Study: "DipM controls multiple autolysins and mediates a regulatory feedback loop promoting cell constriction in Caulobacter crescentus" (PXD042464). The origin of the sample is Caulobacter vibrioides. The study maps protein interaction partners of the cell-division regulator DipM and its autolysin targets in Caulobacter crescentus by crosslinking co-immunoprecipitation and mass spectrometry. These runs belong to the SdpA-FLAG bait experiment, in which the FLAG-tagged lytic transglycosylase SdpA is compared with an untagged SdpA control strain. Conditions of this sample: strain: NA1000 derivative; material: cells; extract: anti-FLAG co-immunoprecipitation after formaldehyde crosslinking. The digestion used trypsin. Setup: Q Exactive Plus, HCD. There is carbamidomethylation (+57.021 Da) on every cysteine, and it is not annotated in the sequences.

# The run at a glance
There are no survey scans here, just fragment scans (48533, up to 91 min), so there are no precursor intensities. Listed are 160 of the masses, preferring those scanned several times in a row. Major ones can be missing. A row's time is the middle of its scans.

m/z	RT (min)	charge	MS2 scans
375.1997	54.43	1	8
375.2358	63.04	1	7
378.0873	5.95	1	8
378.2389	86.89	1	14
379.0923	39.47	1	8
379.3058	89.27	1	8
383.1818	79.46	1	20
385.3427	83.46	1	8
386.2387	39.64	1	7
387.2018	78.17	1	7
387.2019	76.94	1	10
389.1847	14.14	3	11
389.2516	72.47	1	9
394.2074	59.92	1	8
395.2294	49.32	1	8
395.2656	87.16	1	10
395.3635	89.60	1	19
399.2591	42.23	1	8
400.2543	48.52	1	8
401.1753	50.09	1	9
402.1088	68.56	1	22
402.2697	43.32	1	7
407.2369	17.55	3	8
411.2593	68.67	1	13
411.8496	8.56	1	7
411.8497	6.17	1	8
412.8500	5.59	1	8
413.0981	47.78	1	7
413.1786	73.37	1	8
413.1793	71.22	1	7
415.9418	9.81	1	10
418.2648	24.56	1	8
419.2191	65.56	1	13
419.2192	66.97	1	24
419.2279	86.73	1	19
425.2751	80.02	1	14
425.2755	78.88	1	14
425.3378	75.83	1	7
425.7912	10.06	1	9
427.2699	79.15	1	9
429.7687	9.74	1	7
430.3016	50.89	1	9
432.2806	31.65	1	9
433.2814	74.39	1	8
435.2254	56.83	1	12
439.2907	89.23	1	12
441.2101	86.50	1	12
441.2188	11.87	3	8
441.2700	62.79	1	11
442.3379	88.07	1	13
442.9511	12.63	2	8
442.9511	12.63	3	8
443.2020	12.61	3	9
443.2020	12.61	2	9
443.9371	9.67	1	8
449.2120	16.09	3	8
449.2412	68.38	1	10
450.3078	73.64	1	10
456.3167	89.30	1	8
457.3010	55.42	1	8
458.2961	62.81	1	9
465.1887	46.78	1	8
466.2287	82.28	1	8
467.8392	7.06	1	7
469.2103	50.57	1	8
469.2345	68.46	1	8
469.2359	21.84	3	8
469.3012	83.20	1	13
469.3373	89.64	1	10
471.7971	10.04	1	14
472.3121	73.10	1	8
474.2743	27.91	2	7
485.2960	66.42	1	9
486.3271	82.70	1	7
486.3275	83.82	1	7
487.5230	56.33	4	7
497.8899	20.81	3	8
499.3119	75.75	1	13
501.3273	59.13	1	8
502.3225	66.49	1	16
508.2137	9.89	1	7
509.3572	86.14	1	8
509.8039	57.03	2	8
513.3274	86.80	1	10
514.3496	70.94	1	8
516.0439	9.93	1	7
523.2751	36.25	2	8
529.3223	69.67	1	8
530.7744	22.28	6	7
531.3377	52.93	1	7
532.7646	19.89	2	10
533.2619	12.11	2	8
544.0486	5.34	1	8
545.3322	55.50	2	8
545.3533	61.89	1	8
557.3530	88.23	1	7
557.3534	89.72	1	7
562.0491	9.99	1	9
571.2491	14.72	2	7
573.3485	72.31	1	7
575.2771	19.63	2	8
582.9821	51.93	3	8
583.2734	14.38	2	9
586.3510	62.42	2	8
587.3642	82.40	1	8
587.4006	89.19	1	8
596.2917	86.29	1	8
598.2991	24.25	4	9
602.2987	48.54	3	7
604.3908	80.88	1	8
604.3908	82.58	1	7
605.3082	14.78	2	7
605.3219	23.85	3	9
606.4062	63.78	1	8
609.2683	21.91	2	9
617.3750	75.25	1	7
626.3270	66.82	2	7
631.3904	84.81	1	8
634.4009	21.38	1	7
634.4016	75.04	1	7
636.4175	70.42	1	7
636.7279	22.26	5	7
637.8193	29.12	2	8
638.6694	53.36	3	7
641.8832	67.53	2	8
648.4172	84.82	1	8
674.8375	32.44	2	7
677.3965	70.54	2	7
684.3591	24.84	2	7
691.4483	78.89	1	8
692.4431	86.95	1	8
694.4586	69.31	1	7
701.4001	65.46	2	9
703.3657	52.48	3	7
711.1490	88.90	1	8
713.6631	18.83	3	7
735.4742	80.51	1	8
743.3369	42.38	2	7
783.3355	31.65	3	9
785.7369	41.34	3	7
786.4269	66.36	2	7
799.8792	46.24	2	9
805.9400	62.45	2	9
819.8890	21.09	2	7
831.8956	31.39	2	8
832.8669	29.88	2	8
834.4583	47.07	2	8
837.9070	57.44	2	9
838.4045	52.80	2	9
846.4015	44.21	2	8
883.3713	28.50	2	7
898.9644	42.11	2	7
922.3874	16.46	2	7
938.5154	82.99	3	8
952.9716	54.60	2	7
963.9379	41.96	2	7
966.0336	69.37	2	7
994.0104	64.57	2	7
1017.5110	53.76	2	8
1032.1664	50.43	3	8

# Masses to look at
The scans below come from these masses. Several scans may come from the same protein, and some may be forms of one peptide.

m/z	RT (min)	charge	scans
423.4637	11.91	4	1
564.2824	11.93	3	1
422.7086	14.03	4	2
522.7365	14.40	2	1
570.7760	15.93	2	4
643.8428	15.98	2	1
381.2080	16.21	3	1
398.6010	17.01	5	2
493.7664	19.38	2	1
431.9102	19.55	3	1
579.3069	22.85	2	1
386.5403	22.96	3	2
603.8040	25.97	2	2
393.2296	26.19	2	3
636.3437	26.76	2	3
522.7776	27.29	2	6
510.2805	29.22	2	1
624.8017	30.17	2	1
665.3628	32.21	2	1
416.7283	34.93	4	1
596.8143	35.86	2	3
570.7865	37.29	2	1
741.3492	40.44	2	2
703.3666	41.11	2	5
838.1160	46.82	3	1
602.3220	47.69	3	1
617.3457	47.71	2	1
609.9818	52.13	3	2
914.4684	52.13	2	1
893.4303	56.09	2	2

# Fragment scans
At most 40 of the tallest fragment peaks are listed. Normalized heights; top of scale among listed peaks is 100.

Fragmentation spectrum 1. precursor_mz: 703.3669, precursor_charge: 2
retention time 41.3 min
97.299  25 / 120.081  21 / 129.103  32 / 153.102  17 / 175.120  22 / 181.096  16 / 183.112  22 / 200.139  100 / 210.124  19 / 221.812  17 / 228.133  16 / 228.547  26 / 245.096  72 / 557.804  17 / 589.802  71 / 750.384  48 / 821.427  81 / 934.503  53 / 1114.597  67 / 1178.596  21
Annotation:
a2 200.14
y9 821.43
PM[Oxidation] internal 245.10
y12++ 589.80
y12-CH4SO 1114.60
y10 934.50
y8 750.38
y1 175.12
F immonium 120.08
y12 1178.60
b2-H2O 210.12
y12-CH4SO++ 557.80
b2 228.13
Assignment: QVPM[Oxidation]IAFTAAGGAR, 90%

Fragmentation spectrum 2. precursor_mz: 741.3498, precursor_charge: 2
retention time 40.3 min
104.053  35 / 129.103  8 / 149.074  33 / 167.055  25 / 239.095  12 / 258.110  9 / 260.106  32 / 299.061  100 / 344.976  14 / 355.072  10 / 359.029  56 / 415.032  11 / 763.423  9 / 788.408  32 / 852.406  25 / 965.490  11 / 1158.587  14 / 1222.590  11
Annotation:
M immonium 104.05
b2 260.11
y7-CH4SO 788.41
y7 852.41
y11-CH4SO 1158.59
y11 1222.59
y8 965.49
EGA internal 258.11
Assignment: MQEGALSLM[Oxidation]QMAR, 45% / MQEGALSLMQM[Oxidation]AR, 45%
The doubt is over which residue is modified.

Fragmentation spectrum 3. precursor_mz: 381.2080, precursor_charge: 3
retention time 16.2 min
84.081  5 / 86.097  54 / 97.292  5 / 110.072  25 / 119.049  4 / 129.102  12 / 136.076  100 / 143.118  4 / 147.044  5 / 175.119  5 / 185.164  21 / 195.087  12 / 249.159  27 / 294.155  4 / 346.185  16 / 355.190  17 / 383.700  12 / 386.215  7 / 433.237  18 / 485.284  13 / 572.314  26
Annotation:
Y immonium 136.08
L/I immonium 86.10
a2 249.16
y6 572.31
H immonium 110.07
b4 433.24
y7++ 355.19
y7-H2O++ 346.19
y5 485.28
GH internal 195.09
y8++ 383.70
y4 386.22
y1 175.12
VGH internal 294.16
Assignment: YLVGHSVGGPR, 99%

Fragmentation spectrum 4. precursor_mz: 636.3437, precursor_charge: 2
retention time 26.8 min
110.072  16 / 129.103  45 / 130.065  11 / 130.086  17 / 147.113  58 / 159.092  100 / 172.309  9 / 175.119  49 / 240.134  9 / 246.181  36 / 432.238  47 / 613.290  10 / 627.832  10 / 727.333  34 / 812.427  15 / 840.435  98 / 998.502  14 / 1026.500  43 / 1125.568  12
Annotation:
W immonium 159.09
y1 147.11
y1-H2O 129.10
b8 1026.50
y2 246.18
b6 727.33
y1-NH3 130.09
a8 998.50
b9 1125.57
p-NH3++ 627.83
b5 613.29
Assignment: RETPENLWVK, 99%

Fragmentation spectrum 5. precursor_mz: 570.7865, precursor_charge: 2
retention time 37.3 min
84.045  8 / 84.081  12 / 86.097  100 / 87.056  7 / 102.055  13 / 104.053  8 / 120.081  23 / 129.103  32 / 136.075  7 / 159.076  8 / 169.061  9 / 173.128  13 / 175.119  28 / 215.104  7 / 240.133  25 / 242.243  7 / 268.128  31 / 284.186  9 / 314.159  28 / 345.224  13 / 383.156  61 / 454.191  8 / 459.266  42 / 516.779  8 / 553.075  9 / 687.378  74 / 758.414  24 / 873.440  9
Annotation:
L/I immonium 86.10
y6 687.38
b4 383.16
y4 459.27
b3 268.13
y1 175.12
a3 240.13
y7 758.41
y3 345.22
b2 169.06
y8 873.44
a1 84.05
b5 454.19
VD internal 215.10
N immonium 87.06
Assignment: [Gln->pyro-Glu]-QGVDADINGLR, 99%

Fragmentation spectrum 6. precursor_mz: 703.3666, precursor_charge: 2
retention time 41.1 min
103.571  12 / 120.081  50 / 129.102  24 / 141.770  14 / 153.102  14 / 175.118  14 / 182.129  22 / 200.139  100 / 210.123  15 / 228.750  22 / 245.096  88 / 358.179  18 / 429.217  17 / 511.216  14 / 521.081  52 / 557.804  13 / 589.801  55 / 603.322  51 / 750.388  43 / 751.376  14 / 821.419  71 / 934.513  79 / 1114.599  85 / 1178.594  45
The same precursor as scan 1 and at about the same time. Shared peaks include scan 1's y1, y8, y9, y10, y12 and y12++.
Annotation:
a2 200.14
PM[Oxidation] internal 245.10
y12-CH4SO 1114.60
y10 934.51
y9 821.42
y12++ 589.80
y7 603.32
F immonium 120.08
y12 1178.59
y8 750.39
PM[Oxidation]I internal 358.18
PM[Oxidation]IA internal 429.22
b2-H2O 210.12
y1 175.12
y12-CH4SO++ 557.80
Assignment: QVPM[Oxidation]IAFTAAGGAR, 90%

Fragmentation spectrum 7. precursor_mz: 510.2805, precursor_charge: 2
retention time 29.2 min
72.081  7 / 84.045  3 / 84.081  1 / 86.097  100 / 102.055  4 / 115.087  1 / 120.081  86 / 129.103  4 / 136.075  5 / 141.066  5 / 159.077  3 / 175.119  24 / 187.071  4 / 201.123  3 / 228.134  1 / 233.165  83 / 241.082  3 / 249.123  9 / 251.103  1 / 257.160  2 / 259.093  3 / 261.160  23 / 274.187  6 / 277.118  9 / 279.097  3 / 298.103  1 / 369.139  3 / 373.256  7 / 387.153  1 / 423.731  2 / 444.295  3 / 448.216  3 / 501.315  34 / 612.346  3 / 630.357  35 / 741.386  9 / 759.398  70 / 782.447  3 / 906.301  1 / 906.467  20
Annotation:
L/I immonium 86.10
F immonium 120.08
a2 233.17
y7 759.40
y6 630.36
y5 501.32
y1 175.12
b2 261.16
y8 906.47
FE-CO internal 249.12
FE internal 277.12
y7-H2O 741.39
V immonium 72.08
y3 373.26
y2 274.19
E immonium 102.06
EG internal 187.07
y6-H2O 612.35
E-H2O immonium 84.05
EE-H2O internal 241.08
EE internal 259.09
EG-CO internal 159.08
y4 444.30
y2-NH3 257.16
EEGA internal 387.15
GAV internal 228.13
Assignment: LFEEGAVVR, 99%

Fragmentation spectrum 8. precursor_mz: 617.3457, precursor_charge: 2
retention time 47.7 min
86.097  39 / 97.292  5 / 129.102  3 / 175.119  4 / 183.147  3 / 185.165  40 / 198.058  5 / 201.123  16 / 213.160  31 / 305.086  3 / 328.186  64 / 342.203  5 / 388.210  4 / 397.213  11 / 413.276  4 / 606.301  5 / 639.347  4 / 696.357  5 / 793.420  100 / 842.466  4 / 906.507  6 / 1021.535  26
Annotation:
y7 793.42
b3 328.19
a2 185.17
L/I immonium 86.10
b2 213.16
y9 1021.54
SL internal 201.12
y7++ 397.21
y8 906.51
LDL internal 342.20
y1 175.12
y5 639.35
y7-H2O++ 388.21
Assignment: VLDLPGTYSLR, 99%

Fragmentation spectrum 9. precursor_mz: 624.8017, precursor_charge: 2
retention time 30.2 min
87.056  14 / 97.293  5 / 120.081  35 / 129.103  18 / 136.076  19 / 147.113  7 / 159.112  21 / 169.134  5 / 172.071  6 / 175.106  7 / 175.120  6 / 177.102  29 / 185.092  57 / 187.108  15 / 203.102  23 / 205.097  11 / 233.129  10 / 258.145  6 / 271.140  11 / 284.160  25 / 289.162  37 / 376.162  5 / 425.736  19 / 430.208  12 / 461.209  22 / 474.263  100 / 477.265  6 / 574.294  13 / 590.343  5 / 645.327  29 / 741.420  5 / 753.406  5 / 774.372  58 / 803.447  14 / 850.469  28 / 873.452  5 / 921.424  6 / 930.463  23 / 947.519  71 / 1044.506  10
Annotation:
y7 774.37
y2 289.16
F immonium 120.08
y6 645.33
a2 177.10
y9 930.46
y4 461.21
N immonium 87.06
y5 574.29
NGV internal 271.14
b2 205.10
y10 1044.51
y1 175.12
b4 376.16
Assignment: GFNGVEALGDNR, 99%

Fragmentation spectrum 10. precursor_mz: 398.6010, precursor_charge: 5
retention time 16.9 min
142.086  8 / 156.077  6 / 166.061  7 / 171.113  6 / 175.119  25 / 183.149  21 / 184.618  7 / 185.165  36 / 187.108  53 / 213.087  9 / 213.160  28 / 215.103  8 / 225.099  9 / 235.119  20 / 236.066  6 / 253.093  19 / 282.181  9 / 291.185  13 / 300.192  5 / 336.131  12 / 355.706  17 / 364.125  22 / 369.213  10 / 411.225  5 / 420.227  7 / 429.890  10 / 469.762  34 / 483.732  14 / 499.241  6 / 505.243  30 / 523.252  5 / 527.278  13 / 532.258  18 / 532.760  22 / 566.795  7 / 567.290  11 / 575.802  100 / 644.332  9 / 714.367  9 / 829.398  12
Annotation:
y9++ 575.80
DV-CO internal 187.11
a2 185.17
y7++ 469.76
b2 213.16
y1 175.12
HP internal 235.12
DH internal 253.09
y5++ 355.71
y8++ 527.28
y4++ 291.19
y9-NH3++ 567.29
y10+++ 429.89
b4-H2O 369.21
PD internal 213.09
b3-H2O 282.18
y10++ 644.33
DH-CO internal 225.10
DV internal 215.10
y6++ 420.23
y9-H2O++ 566.80
b3 300.19
y6-H2O++ 411.23
Assignment: VLSSAEDHPDVEELHRR, 99%

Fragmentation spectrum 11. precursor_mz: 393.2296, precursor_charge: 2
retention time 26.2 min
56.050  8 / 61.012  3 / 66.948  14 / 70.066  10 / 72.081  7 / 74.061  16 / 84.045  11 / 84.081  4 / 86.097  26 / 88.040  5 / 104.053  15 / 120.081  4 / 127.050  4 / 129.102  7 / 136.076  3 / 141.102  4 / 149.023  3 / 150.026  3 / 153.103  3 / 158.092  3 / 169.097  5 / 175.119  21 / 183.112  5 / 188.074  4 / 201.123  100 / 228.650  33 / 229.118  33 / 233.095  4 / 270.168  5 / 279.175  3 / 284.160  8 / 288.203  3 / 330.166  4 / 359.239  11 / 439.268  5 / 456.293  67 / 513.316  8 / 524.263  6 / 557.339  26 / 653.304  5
Annotation:
a2 201.12
y4 456.29
y4++ 228.65
b2 229.12
L/I immonium 86.10
y5 557.34
y1 175.12
T immonium 74.06
y3 359.24
P immonium 70.07
PA internal 169.10
y4-NH3 439.27
a1 88.04
y5-H2O++ 270.17
b3 330.17
PA-CO internal 141.10
y2 288.20
y5++ 279.18
y1-NH3 158.09
Assignment: DLTPALR, 99%

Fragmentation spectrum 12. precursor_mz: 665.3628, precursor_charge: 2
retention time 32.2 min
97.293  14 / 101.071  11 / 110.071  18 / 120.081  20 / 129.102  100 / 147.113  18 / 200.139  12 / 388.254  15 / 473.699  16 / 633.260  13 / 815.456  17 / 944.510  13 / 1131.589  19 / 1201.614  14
Annotation:
y1-H2O 129.10
y1 147.11
y8 815.46
y3 388.25
y11 1201.61
y9 944.51
b2 200.14
Q immonium 101.07
Assignment: KAWEADLGAQLK, 99%

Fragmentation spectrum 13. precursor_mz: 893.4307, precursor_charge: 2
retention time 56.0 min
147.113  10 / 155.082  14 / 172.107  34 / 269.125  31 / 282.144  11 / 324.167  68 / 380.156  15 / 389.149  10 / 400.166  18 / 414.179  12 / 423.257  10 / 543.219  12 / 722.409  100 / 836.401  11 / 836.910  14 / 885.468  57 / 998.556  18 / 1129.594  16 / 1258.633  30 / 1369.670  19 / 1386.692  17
Annotation:
y6 722.41
y7 885.47
b4 269.13
y10 1258.63
y11-NH3 1369.67
b5 400.17
y8 998.56
y11 1386.69
y9 1129.59
y14++ iso1 836.91
GP internal 155.08
PGMQ internal 414.18
PGMQE internal 543.22
y14++ 836.40
y1 147.11
y3 423.26
MQE internal 389.15
Assignment: GGPGMQEMLYPTTYLK, 99%

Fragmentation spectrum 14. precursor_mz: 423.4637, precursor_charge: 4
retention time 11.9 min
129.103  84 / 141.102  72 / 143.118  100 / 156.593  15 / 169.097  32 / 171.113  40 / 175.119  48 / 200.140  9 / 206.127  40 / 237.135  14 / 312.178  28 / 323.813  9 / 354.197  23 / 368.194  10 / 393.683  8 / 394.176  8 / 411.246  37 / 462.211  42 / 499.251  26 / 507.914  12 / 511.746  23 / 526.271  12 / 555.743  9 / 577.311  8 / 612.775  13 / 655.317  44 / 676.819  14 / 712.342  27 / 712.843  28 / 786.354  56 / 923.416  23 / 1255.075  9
Annotation:
a2 143.12
AP-CO internal 141.10
y6 786.35
y1 175.12
y5 655.32
y7++ 462.21
y3++ 206.13
b2 171.11
y3 411.25
AP internal 169.10
y2 312.18
y12++ iso1 712.84
y12++ 712.34
PAKSD internal 499.25
y8++ 511.75
y7 923.42
y2++ 156.59
y11++ 676.82
VH internal 237.14
y10++ 612.78
y4 526.27
AK internal 200.14
y6++ 393.68
Assignment: VAPAKSDVHMEDVHR, 99%

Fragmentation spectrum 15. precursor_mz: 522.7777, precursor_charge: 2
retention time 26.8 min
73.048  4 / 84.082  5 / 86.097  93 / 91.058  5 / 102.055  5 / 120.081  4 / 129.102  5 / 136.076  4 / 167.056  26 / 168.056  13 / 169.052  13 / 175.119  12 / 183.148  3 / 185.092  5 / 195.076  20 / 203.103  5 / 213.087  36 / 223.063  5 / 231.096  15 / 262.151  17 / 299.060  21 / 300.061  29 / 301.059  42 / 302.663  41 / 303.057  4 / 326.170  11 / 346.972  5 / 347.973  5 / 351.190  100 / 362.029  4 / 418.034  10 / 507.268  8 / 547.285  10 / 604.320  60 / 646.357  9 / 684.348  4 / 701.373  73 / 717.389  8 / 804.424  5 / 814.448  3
Annotation:
y6++ 351.19
L/I immonium 86.10
y6 701.37
y5 604.32
y5++ 302.66
b2-H2O 213.09
b2 231.10
y1 175.12
b3-H2O 326.17
y4 507.27
a1 102.06
a2 203.10
y6-NH3 684.35
F immonium 120.08
Assignment: ETLPPGFQR, 99%

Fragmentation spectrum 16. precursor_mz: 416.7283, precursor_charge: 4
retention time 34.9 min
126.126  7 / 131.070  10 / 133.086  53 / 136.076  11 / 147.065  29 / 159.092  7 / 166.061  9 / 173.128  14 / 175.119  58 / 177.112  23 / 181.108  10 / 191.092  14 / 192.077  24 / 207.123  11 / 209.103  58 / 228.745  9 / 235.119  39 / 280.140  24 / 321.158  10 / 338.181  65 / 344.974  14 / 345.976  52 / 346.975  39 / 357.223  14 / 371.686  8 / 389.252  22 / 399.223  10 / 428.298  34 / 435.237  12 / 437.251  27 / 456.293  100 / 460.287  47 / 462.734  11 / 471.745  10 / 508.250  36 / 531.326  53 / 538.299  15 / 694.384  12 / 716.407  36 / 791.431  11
Annotation:
y2 338.18
y1 175.12
b2 209.10
b5 508.25
y3 437.25
b3 280.14
y4 538.30
b2-H2O 191.09
PHIS internal 435.24
Y immonium 136.08
b9-H2O++ 462.73
b9++ 471.75
a2 181.11
y2-NH3 321.16
b7++ 371.69
Assignment: AHAIDPHISIATVYR, 99%
Probable second peptide in the scan: RLSVPYAALTR/3 at m/z 416.25, with b3 357.22, y3 389.25, b4 456.29, y4 460.29, y5 531.33, y6 694.38, b6 716.41

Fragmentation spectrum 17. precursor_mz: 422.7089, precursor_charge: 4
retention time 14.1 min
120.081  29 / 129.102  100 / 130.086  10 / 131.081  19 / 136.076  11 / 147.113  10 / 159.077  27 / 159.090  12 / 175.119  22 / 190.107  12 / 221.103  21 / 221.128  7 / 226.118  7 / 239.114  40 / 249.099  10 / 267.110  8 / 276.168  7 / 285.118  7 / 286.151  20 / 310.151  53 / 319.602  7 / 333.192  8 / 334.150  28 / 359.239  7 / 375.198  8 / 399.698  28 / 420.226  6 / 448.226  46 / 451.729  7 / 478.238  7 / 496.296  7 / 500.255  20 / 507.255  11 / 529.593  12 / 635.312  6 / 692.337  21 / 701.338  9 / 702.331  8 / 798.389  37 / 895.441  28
Annotation:
y1-H2O 129.10
y8++ 448.23
y7 798.39
F immonium 120.08
y8 895.44
y7++ 399.70
b2 159.08
a2 131.08
W immonium 159.09
y15+++ 529.59
y4 507.26
y1-NH3 130.09
y1 147.11
y6 701.34
y2 333.19
b4-H2O 285.12
FK internal 276.17
y3 420.23
Assignment: TGGSTFKNPPGHSSWK, 99%

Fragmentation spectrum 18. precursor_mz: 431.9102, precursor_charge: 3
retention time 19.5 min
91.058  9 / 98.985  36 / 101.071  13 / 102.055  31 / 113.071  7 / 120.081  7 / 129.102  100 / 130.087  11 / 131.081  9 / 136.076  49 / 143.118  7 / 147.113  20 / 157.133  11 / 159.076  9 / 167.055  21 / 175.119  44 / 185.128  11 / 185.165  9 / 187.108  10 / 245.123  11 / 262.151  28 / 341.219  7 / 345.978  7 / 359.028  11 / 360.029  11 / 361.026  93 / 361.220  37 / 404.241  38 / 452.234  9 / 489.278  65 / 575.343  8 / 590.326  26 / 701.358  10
Annotation:
y5 489.28
Y immonium 136.08
y1 175.12
y3 361.22
E immonium 102.06
y2 262.15
y6 590.33
y2-NH3 245.12
y7-H2O 701.36
Assignment: YKALVETGAVSR, 90%

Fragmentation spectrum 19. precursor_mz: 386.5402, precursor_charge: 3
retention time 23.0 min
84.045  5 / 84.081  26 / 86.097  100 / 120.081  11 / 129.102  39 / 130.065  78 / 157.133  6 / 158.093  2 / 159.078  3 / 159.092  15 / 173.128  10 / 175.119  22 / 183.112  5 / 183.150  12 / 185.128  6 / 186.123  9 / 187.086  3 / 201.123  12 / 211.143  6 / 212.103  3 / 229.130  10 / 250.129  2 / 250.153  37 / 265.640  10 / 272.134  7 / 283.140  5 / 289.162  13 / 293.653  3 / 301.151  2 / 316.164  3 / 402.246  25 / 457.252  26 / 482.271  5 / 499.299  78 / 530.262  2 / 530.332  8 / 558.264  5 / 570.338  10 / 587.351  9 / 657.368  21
Annotation:
L/I immonium 86.10
y4 499.30
y4++ 250.15
K-NH3 immonium 84.08
y3 402.25
y1 175.12
W immonium 159.09
y2 289.16
PL-CO internal 183.15
b2 186.12
y2-NH3 272.13
PL internal 211.14
y4-NH3 482.27
b3-H2O 283.14
b5 558.26
b3 301.15
y1-NH3 158.09
Assignment: GKDAWTPLNR, 99%

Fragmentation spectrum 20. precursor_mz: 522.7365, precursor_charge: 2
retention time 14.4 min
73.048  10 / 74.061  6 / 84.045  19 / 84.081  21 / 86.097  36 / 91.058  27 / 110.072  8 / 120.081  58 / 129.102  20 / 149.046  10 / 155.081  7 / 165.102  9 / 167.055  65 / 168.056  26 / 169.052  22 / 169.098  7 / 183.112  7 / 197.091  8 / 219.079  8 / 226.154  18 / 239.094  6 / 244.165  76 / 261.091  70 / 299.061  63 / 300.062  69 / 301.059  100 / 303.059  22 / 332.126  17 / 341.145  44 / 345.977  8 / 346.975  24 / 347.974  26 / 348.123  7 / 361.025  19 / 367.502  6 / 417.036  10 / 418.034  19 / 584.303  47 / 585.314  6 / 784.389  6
Annotation:
y2 244.17
b2 261.09
y5 584.30
PQD internal 341.15
K-NH3 immonium 84.08
y1-H2O 129.10
E-H2O immonium 84.05
y2-H2O 226.15
b3 332.13
b2-CH4SO 197.09
M[Oxidation]AE internal 348.12
y7 784.39
Assignment: [Acetyl]-AM[Oxidation]AEPQDPK, 99%

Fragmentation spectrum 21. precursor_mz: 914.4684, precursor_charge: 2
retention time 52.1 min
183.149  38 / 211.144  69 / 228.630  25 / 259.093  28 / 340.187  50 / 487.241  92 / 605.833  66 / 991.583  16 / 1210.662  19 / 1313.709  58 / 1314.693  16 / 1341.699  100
Annotation:
b11 1341.70
y4 487.24
PL internal 211.14
b10++ 605.83
a11 1313.71
PLE internal 340.19
PL-CO internal 183.15
y2-H2O 259.09
b10 1210.66
Assignment: LIDHRLELYGMPLEE, 60% / something unlisted, 40%

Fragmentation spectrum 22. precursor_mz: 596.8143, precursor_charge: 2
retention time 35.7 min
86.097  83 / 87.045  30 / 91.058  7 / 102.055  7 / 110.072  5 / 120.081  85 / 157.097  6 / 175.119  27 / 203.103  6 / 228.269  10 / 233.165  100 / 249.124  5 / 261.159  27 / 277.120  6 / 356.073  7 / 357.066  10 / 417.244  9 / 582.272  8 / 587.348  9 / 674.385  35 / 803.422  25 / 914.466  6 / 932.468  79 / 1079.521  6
Annotation:
a2 233.17
F immonium 120.08
L/I immonium 86.10
y8 932.47
y6 674.39
b2 261.16
y1 175.12
y7 803.42
y5 587.35
y3 417.24
E immonium 102.06
y9 1079.52
y8-H2O 914.47
Assignment: LFEESGIIER, 99%

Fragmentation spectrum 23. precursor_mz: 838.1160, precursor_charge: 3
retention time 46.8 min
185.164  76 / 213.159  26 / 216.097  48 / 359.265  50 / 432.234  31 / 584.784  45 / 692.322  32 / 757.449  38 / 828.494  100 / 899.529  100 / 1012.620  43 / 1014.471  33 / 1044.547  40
Annotation:
y8 828.49
y9 899.53
VL-CO internal 185.16
y3 359.27
b2 216.10
y10 1012.62
y7 757.45
b14-H2O++ 692.32
VL internal 213.16
Assignment: TNPGDGKETTEVATVLAANQGVVLK, 90%

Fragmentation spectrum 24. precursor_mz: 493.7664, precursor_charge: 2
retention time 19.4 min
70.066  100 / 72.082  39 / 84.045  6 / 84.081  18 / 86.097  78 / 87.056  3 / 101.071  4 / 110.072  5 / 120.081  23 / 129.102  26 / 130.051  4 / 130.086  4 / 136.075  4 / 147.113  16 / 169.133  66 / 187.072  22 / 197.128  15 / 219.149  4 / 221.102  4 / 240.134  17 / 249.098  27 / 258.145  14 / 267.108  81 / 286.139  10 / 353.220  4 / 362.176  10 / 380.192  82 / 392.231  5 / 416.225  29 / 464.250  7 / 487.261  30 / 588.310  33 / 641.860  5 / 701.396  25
Annotation:
P immonium 70.07
L/I immonium 86.10
V immonium 72.08
y6 588.31
y5 487.26
y4 416.23
y7 701.40
b2 187.07
a3 258.15
b3 286.14
E-H2O immonium 84.05
Assignment: EGVLTAPSGR, 99%

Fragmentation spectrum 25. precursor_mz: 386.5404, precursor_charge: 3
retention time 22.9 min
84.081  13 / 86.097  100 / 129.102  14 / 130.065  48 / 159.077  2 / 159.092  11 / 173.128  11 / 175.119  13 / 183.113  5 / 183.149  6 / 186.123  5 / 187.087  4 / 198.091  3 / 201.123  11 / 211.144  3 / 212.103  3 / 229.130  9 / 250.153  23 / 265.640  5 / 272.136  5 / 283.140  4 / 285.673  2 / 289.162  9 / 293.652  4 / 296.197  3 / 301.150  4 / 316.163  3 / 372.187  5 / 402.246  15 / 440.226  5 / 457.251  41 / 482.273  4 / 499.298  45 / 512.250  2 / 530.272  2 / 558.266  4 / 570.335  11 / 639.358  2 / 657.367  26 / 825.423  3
Same precursor as scan 19 and at about the same time. Shared peaks include that scan's b2, b3, b5, y1, y2, y3, y4 and y4++.
Annotation:
L/I immonium 86.10
y4 499.30
y4++ 250.15
y3 402.25
y1 175.12
K-NH3 immonium 84.08
W immonium 159.09
y2 289.16
PL-CO internal 183.15
b2 186.12
b4 372.19
y2-NH3 272.14
y4-NH3 482.27
b3-H2O 283.14
b5 558.27
b3 301.15
PL internal 211.14
a5 530.27
Assignment: GKDAWTPLNR, 99%

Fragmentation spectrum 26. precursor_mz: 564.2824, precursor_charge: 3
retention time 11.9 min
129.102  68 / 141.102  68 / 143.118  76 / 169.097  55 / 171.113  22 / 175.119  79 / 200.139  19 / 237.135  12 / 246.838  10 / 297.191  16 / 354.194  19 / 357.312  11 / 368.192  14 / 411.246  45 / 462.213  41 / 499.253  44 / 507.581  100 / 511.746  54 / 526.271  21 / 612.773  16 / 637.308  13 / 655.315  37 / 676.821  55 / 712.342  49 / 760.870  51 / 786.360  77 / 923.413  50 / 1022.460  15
The same neutral mass as scan 14, in a different charge state and at about the same time. Recurring here: scan 14's y5, y6, y7, y7++, y8++, y10++, y11++ and y12++.
Annotation:
y13+++ 507.58
y1 175.12
y6 786.36
a2 143.12
AP-CO internal 141.10
AP internal 169.10
y11++ 676.82
y8++ 511.75
y13++ 760.87
y7 923.41
y12++ 712.34
y3 411.25
PAKSD internal 499.25
y7++ 462.21
y5 655.32
b2 171.11
y4 526.27
AK internal 200.14
PAK internal 297.19
y10++ 612.77
y5-H2O 637.31
VH internal 237.14
Assignment: VAPAKSDVHMEDVHR, 99%

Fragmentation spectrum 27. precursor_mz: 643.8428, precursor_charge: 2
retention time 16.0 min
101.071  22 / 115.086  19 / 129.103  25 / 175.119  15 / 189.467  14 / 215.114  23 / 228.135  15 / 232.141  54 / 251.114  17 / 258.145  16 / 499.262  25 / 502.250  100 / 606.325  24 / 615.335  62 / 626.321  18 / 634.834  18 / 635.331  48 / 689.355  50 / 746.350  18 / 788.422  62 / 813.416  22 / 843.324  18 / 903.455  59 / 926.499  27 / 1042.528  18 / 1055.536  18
Annotation:
y7 788.42
y11++ 615.34
y8 903.46
y2 232.14
y6 689.36
p-NH3++ 635.33
b9 926.50
b5 499.26
b11++ 606.33
y2-NH3 215.11
a2 101.07
b8 813.42
b10 1055.54
p-H2O++ 634.83
y9-NH3 1042.53
b3 228.14
Assignment: GAVRDVSQIERG, 99%

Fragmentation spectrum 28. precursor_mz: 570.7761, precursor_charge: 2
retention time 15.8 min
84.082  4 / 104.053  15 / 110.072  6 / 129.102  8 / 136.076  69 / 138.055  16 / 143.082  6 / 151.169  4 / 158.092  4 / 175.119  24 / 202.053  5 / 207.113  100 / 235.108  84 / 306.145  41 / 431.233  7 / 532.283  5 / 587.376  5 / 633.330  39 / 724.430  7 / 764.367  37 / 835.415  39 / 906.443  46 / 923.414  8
Annotation:
a2 207.11
b2 235.11
Y immonium 136.08
y9 906.44
b3 306.15
y6 633.33
y8 835.42
y7 764.37
y1 175.12
M immonium 104.05
y4 431.23
AA internal 143.08
y5 532.28
y1-NH3 158.09
Assignment: AYAAMTTNAAR, 99%

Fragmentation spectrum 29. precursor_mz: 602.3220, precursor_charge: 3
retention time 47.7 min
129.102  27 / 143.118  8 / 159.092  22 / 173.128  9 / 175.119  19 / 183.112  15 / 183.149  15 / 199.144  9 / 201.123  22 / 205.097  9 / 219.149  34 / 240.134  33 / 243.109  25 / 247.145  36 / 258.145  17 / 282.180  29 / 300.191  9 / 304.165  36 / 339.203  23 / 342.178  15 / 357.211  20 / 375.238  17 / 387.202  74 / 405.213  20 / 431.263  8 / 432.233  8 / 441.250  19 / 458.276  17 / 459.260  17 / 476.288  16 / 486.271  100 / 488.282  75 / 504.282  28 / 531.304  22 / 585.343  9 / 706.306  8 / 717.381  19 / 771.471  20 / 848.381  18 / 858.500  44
Annotation:
y5 488.28
y9 858.50
b2 247.15
a2 219.15
AVS-H2O internal 240.13
y1-H2O 129.10
GGQ internal 243.11
y3-NH3 357.21
y8 771.47
b8 848.38
AVS internal 258.15
GGQV internal 342.18
b6 706.31
y4 431.26
Assignment: VFESQDAAVSGILGGQVK, 90%

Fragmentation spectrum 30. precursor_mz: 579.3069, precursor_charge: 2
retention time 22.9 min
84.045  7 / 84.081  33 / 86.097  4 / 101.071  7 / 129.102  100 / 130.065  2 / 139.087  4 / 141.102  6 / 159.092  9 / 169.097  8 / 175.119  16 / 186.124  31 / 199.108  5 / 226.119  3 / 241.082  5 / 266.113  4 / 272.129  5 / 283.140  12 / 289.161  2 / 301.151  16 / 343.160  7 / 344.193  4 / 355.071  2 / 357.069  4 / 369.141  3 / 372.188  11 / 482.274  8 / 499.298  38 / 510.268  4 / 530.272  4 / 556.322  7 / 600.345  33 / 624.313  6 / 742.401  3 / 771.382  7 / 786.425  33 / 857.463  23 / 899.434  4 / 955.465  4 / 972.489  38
Same neutral mass as scan 25, in a different charge state and at about the same time. Recurring here: scan 25's b2, b3, b4, y1, y2 and y4.
Annotation:
y8 972.49
y4 499.30
K-NH3 immonium 84.08
y5 600.35
y6 786.43
b2 186.12
y7 857.46
y1 175.12
b3 301.15
b3-H2O 283.14
b4 372.19
W immonium 159.09
y4-NH3 482.27
b2-NH3 169.10
TP internal 199.11
L/I immonium 86.10
a4 344.19
y8-NH3 955.47
y2 289.16
Assignment: GKDAWTPLNR, 99%
Probable second peptide in the scan: EEQFNSTFR/2 at m/z 579.26, with y4 510.27, y5 624.31, y6 771.38, y7 899.43

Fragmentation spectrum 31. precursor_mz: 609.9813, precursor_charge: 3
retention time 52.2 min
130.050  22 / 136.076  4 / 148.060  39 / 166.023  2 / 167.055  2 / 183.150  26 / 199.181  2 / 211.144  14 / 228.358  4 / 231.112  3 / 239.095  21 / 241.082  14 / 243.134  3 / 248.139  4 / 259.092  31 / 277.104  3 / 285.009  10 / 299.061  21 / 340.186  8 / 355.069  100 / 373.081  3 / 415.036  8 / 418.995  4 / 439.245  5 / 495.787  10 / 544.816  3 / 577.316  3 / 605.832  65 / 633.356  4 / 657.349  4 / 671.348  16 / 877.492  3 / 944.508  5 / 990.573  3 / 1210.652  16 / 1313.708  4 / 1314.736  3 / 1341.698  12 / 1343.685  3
Annotation:
b10++ 605.83
y1 148.06
y2-H2O 259.09
PL-CO internal 183.15
y1-H2O 130.05
b10 1210.65
b11++ 671.35
PL internal 211.14
b11 1341.70
b8++ 495.79
PLE internal 340.19
b7++ 439.25
a11 1313.71
Y immonium 136.08
b9++ 577.32
b8 990.57
y2 277.10
LE internal 243.13
b7 877.49
a2 199.18
Assignment: LIDHRLELYGMPLEE, 99%

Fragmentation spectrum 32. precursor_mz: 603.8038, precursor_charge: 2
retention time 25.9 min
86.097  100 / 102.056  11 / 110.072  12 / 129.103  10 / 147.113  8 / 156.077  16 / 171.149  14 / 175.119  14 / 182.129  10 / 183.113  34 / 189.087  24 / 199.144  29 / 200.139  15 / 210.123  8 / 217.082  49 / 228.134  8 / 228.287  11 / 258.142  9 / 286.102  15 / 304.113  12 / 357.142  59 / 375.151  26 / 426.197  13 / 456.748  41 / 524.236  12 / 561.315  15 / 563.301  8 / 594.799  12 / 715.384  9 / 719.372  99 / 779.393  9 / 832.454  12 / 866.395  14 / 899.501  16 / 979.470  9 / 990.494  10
Annotation:
L/I immonium 86.10
a2 200.14
y7 866.40
y4 524.24
p-H2O++ 594.80
E immonium 102.06
y1-H2O 129.10
y8 979.47
y2-H2O 258.14
y1 147.11
b2 228.13
b2-H2O 210.12
Assignment: QVLDNLTM[Oxidation]EK, 70% / something unlisted, 30%

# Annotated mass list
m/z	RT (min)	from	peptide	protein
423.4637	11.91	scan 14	VAPAKSDVHMEDVHR	ilvD
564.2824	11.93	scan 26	VAPAKSDVHMEDVHR	ilvD
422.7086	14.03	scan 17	TGGSTFKNPPGHSSWK	murB
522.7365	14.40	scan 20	[Acetyl]-AM[Oxidation]AEPQDPK	accD
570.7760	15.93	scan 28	AYAAMTTNAAR	ilvD
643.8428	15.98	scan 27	GAVRDVSQIERG	ilvD
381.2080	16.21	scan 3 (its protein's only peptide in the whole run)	YLVGHSVGGPR	hfsB (rests on one peptide)
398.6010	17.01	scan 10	VLSSAEDHPDVEELHRR	fur
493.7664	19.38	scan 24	EGVLTAPSGR	Ferrous iron transport protein B (A0A0H3C5G5)
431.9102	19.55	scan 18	YKALVETGAVSR	Periplasmic multidrug efflux lipoprotein (A0A0H3C5Q7)
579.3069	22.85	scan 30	GKDAWTPLNR	ilvD
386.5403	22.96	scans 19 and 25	GKDAWTPLNR	ilvD
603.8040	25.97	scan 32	QVLDNLTM[Oxidation]EK (uncertain)	KRT9 of Homo sapiens (or a close relative), a contaminant, if the peptide is right
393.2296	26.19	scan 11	DLTPALR	ilvD
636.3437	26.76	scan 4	RETPENLWVK	accD
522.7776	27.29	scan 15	ETLPPGFQR	accD
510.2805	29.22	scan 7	LFEEGAVVR	Periplasmic multidrug efflux lipoprotein (A0A0H3C5Q7)
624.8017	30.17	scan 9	GFNGVEALGDNR	murB
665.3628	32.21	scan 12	KAWEADLGAQLK	Transporter, major facilitator superfamily (A0A0H3C6B2)
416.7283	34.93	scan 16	AHAIDPHISIATVYR	fur
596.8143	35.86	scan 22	LFEESGIIER	fur
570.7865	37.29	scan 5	[Gln->pyro-Glu]-QGVDADINGLR	KRT9 of Homo sapiens (or a close relative), a contaminant
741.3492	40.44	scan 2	MQEGALSLM[Oxidation]QMAR (site uncertain)	accD
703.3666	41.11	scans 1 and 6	QVPM[Oxidation]IAFTAAGGAR	accD
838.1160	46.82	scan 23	TNPGDGKETTEVATVLAANQGVVLK	DUF4139 domain-containing protein (A0A0H3C8L8)
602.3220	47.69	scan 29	VFESQDAAVSGILGGQVK	ilvD
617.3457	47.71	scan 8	VLDLPGTYSLR	Ferrous iron transport protein B (A0A0H3C5G5)
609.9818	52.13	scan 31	LIDHRLELYGMPLEE	fur
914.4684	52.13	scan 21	LIDHRLELYGMPLEE (uncertain)	fur, if the peptide is right
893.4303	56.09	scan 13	GGPGMQEMLYPTTYLK	ilvD

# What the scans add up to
- Scans 1, 2, 4, 6, 15 and 20: 5 peptides of Acetyl-coenzyme A carboxylase carboxyl transferase subunit beta (accD, B8H660). These scans cover residues 2-10, 39-48, 174-200 and 260-268 of its 307 residues.
- Scans 7 and 18: 2 peptides of Periplasmic multidrug efflux lipoprotein (CCNA_00851, A0A0H3C5Q7). These scans cover residues 82-90 and 131-142 of its 388 residues.
- Scans 8 and 24: 2 peptides of Ferrous iron transport protein B (CCNA_00749, A0A0H3C5G5). These scans cover residues 54-63 and 67-77 of its 631 residues.
- Scans 9 and 17: 2 peptides of UDP-N-acetylenolpyruvoylglucosamine reductase (murB, B8H085). These scans cover residues 83-94 and 220-235 of its 301 residues.
- Scans 10, 16, 22 and 31: 4 peptides of Ferric uptake regulation protein (fur, A0A0H3C2M1). These scans cover residues 25-56, 60-69 and 121-135 of its 135 residues. Scan 21 may belong here too.
- Scans 11, 13, 14, 19, 25, 26, 27, 28, 29 and 30: 7 peptides of Dihydroxy-acid dehydratase (ilvD, B8H367). These scans cover residues 314-328, 454-471, 485-500, 576-585 and 588-617 of its 617 residues.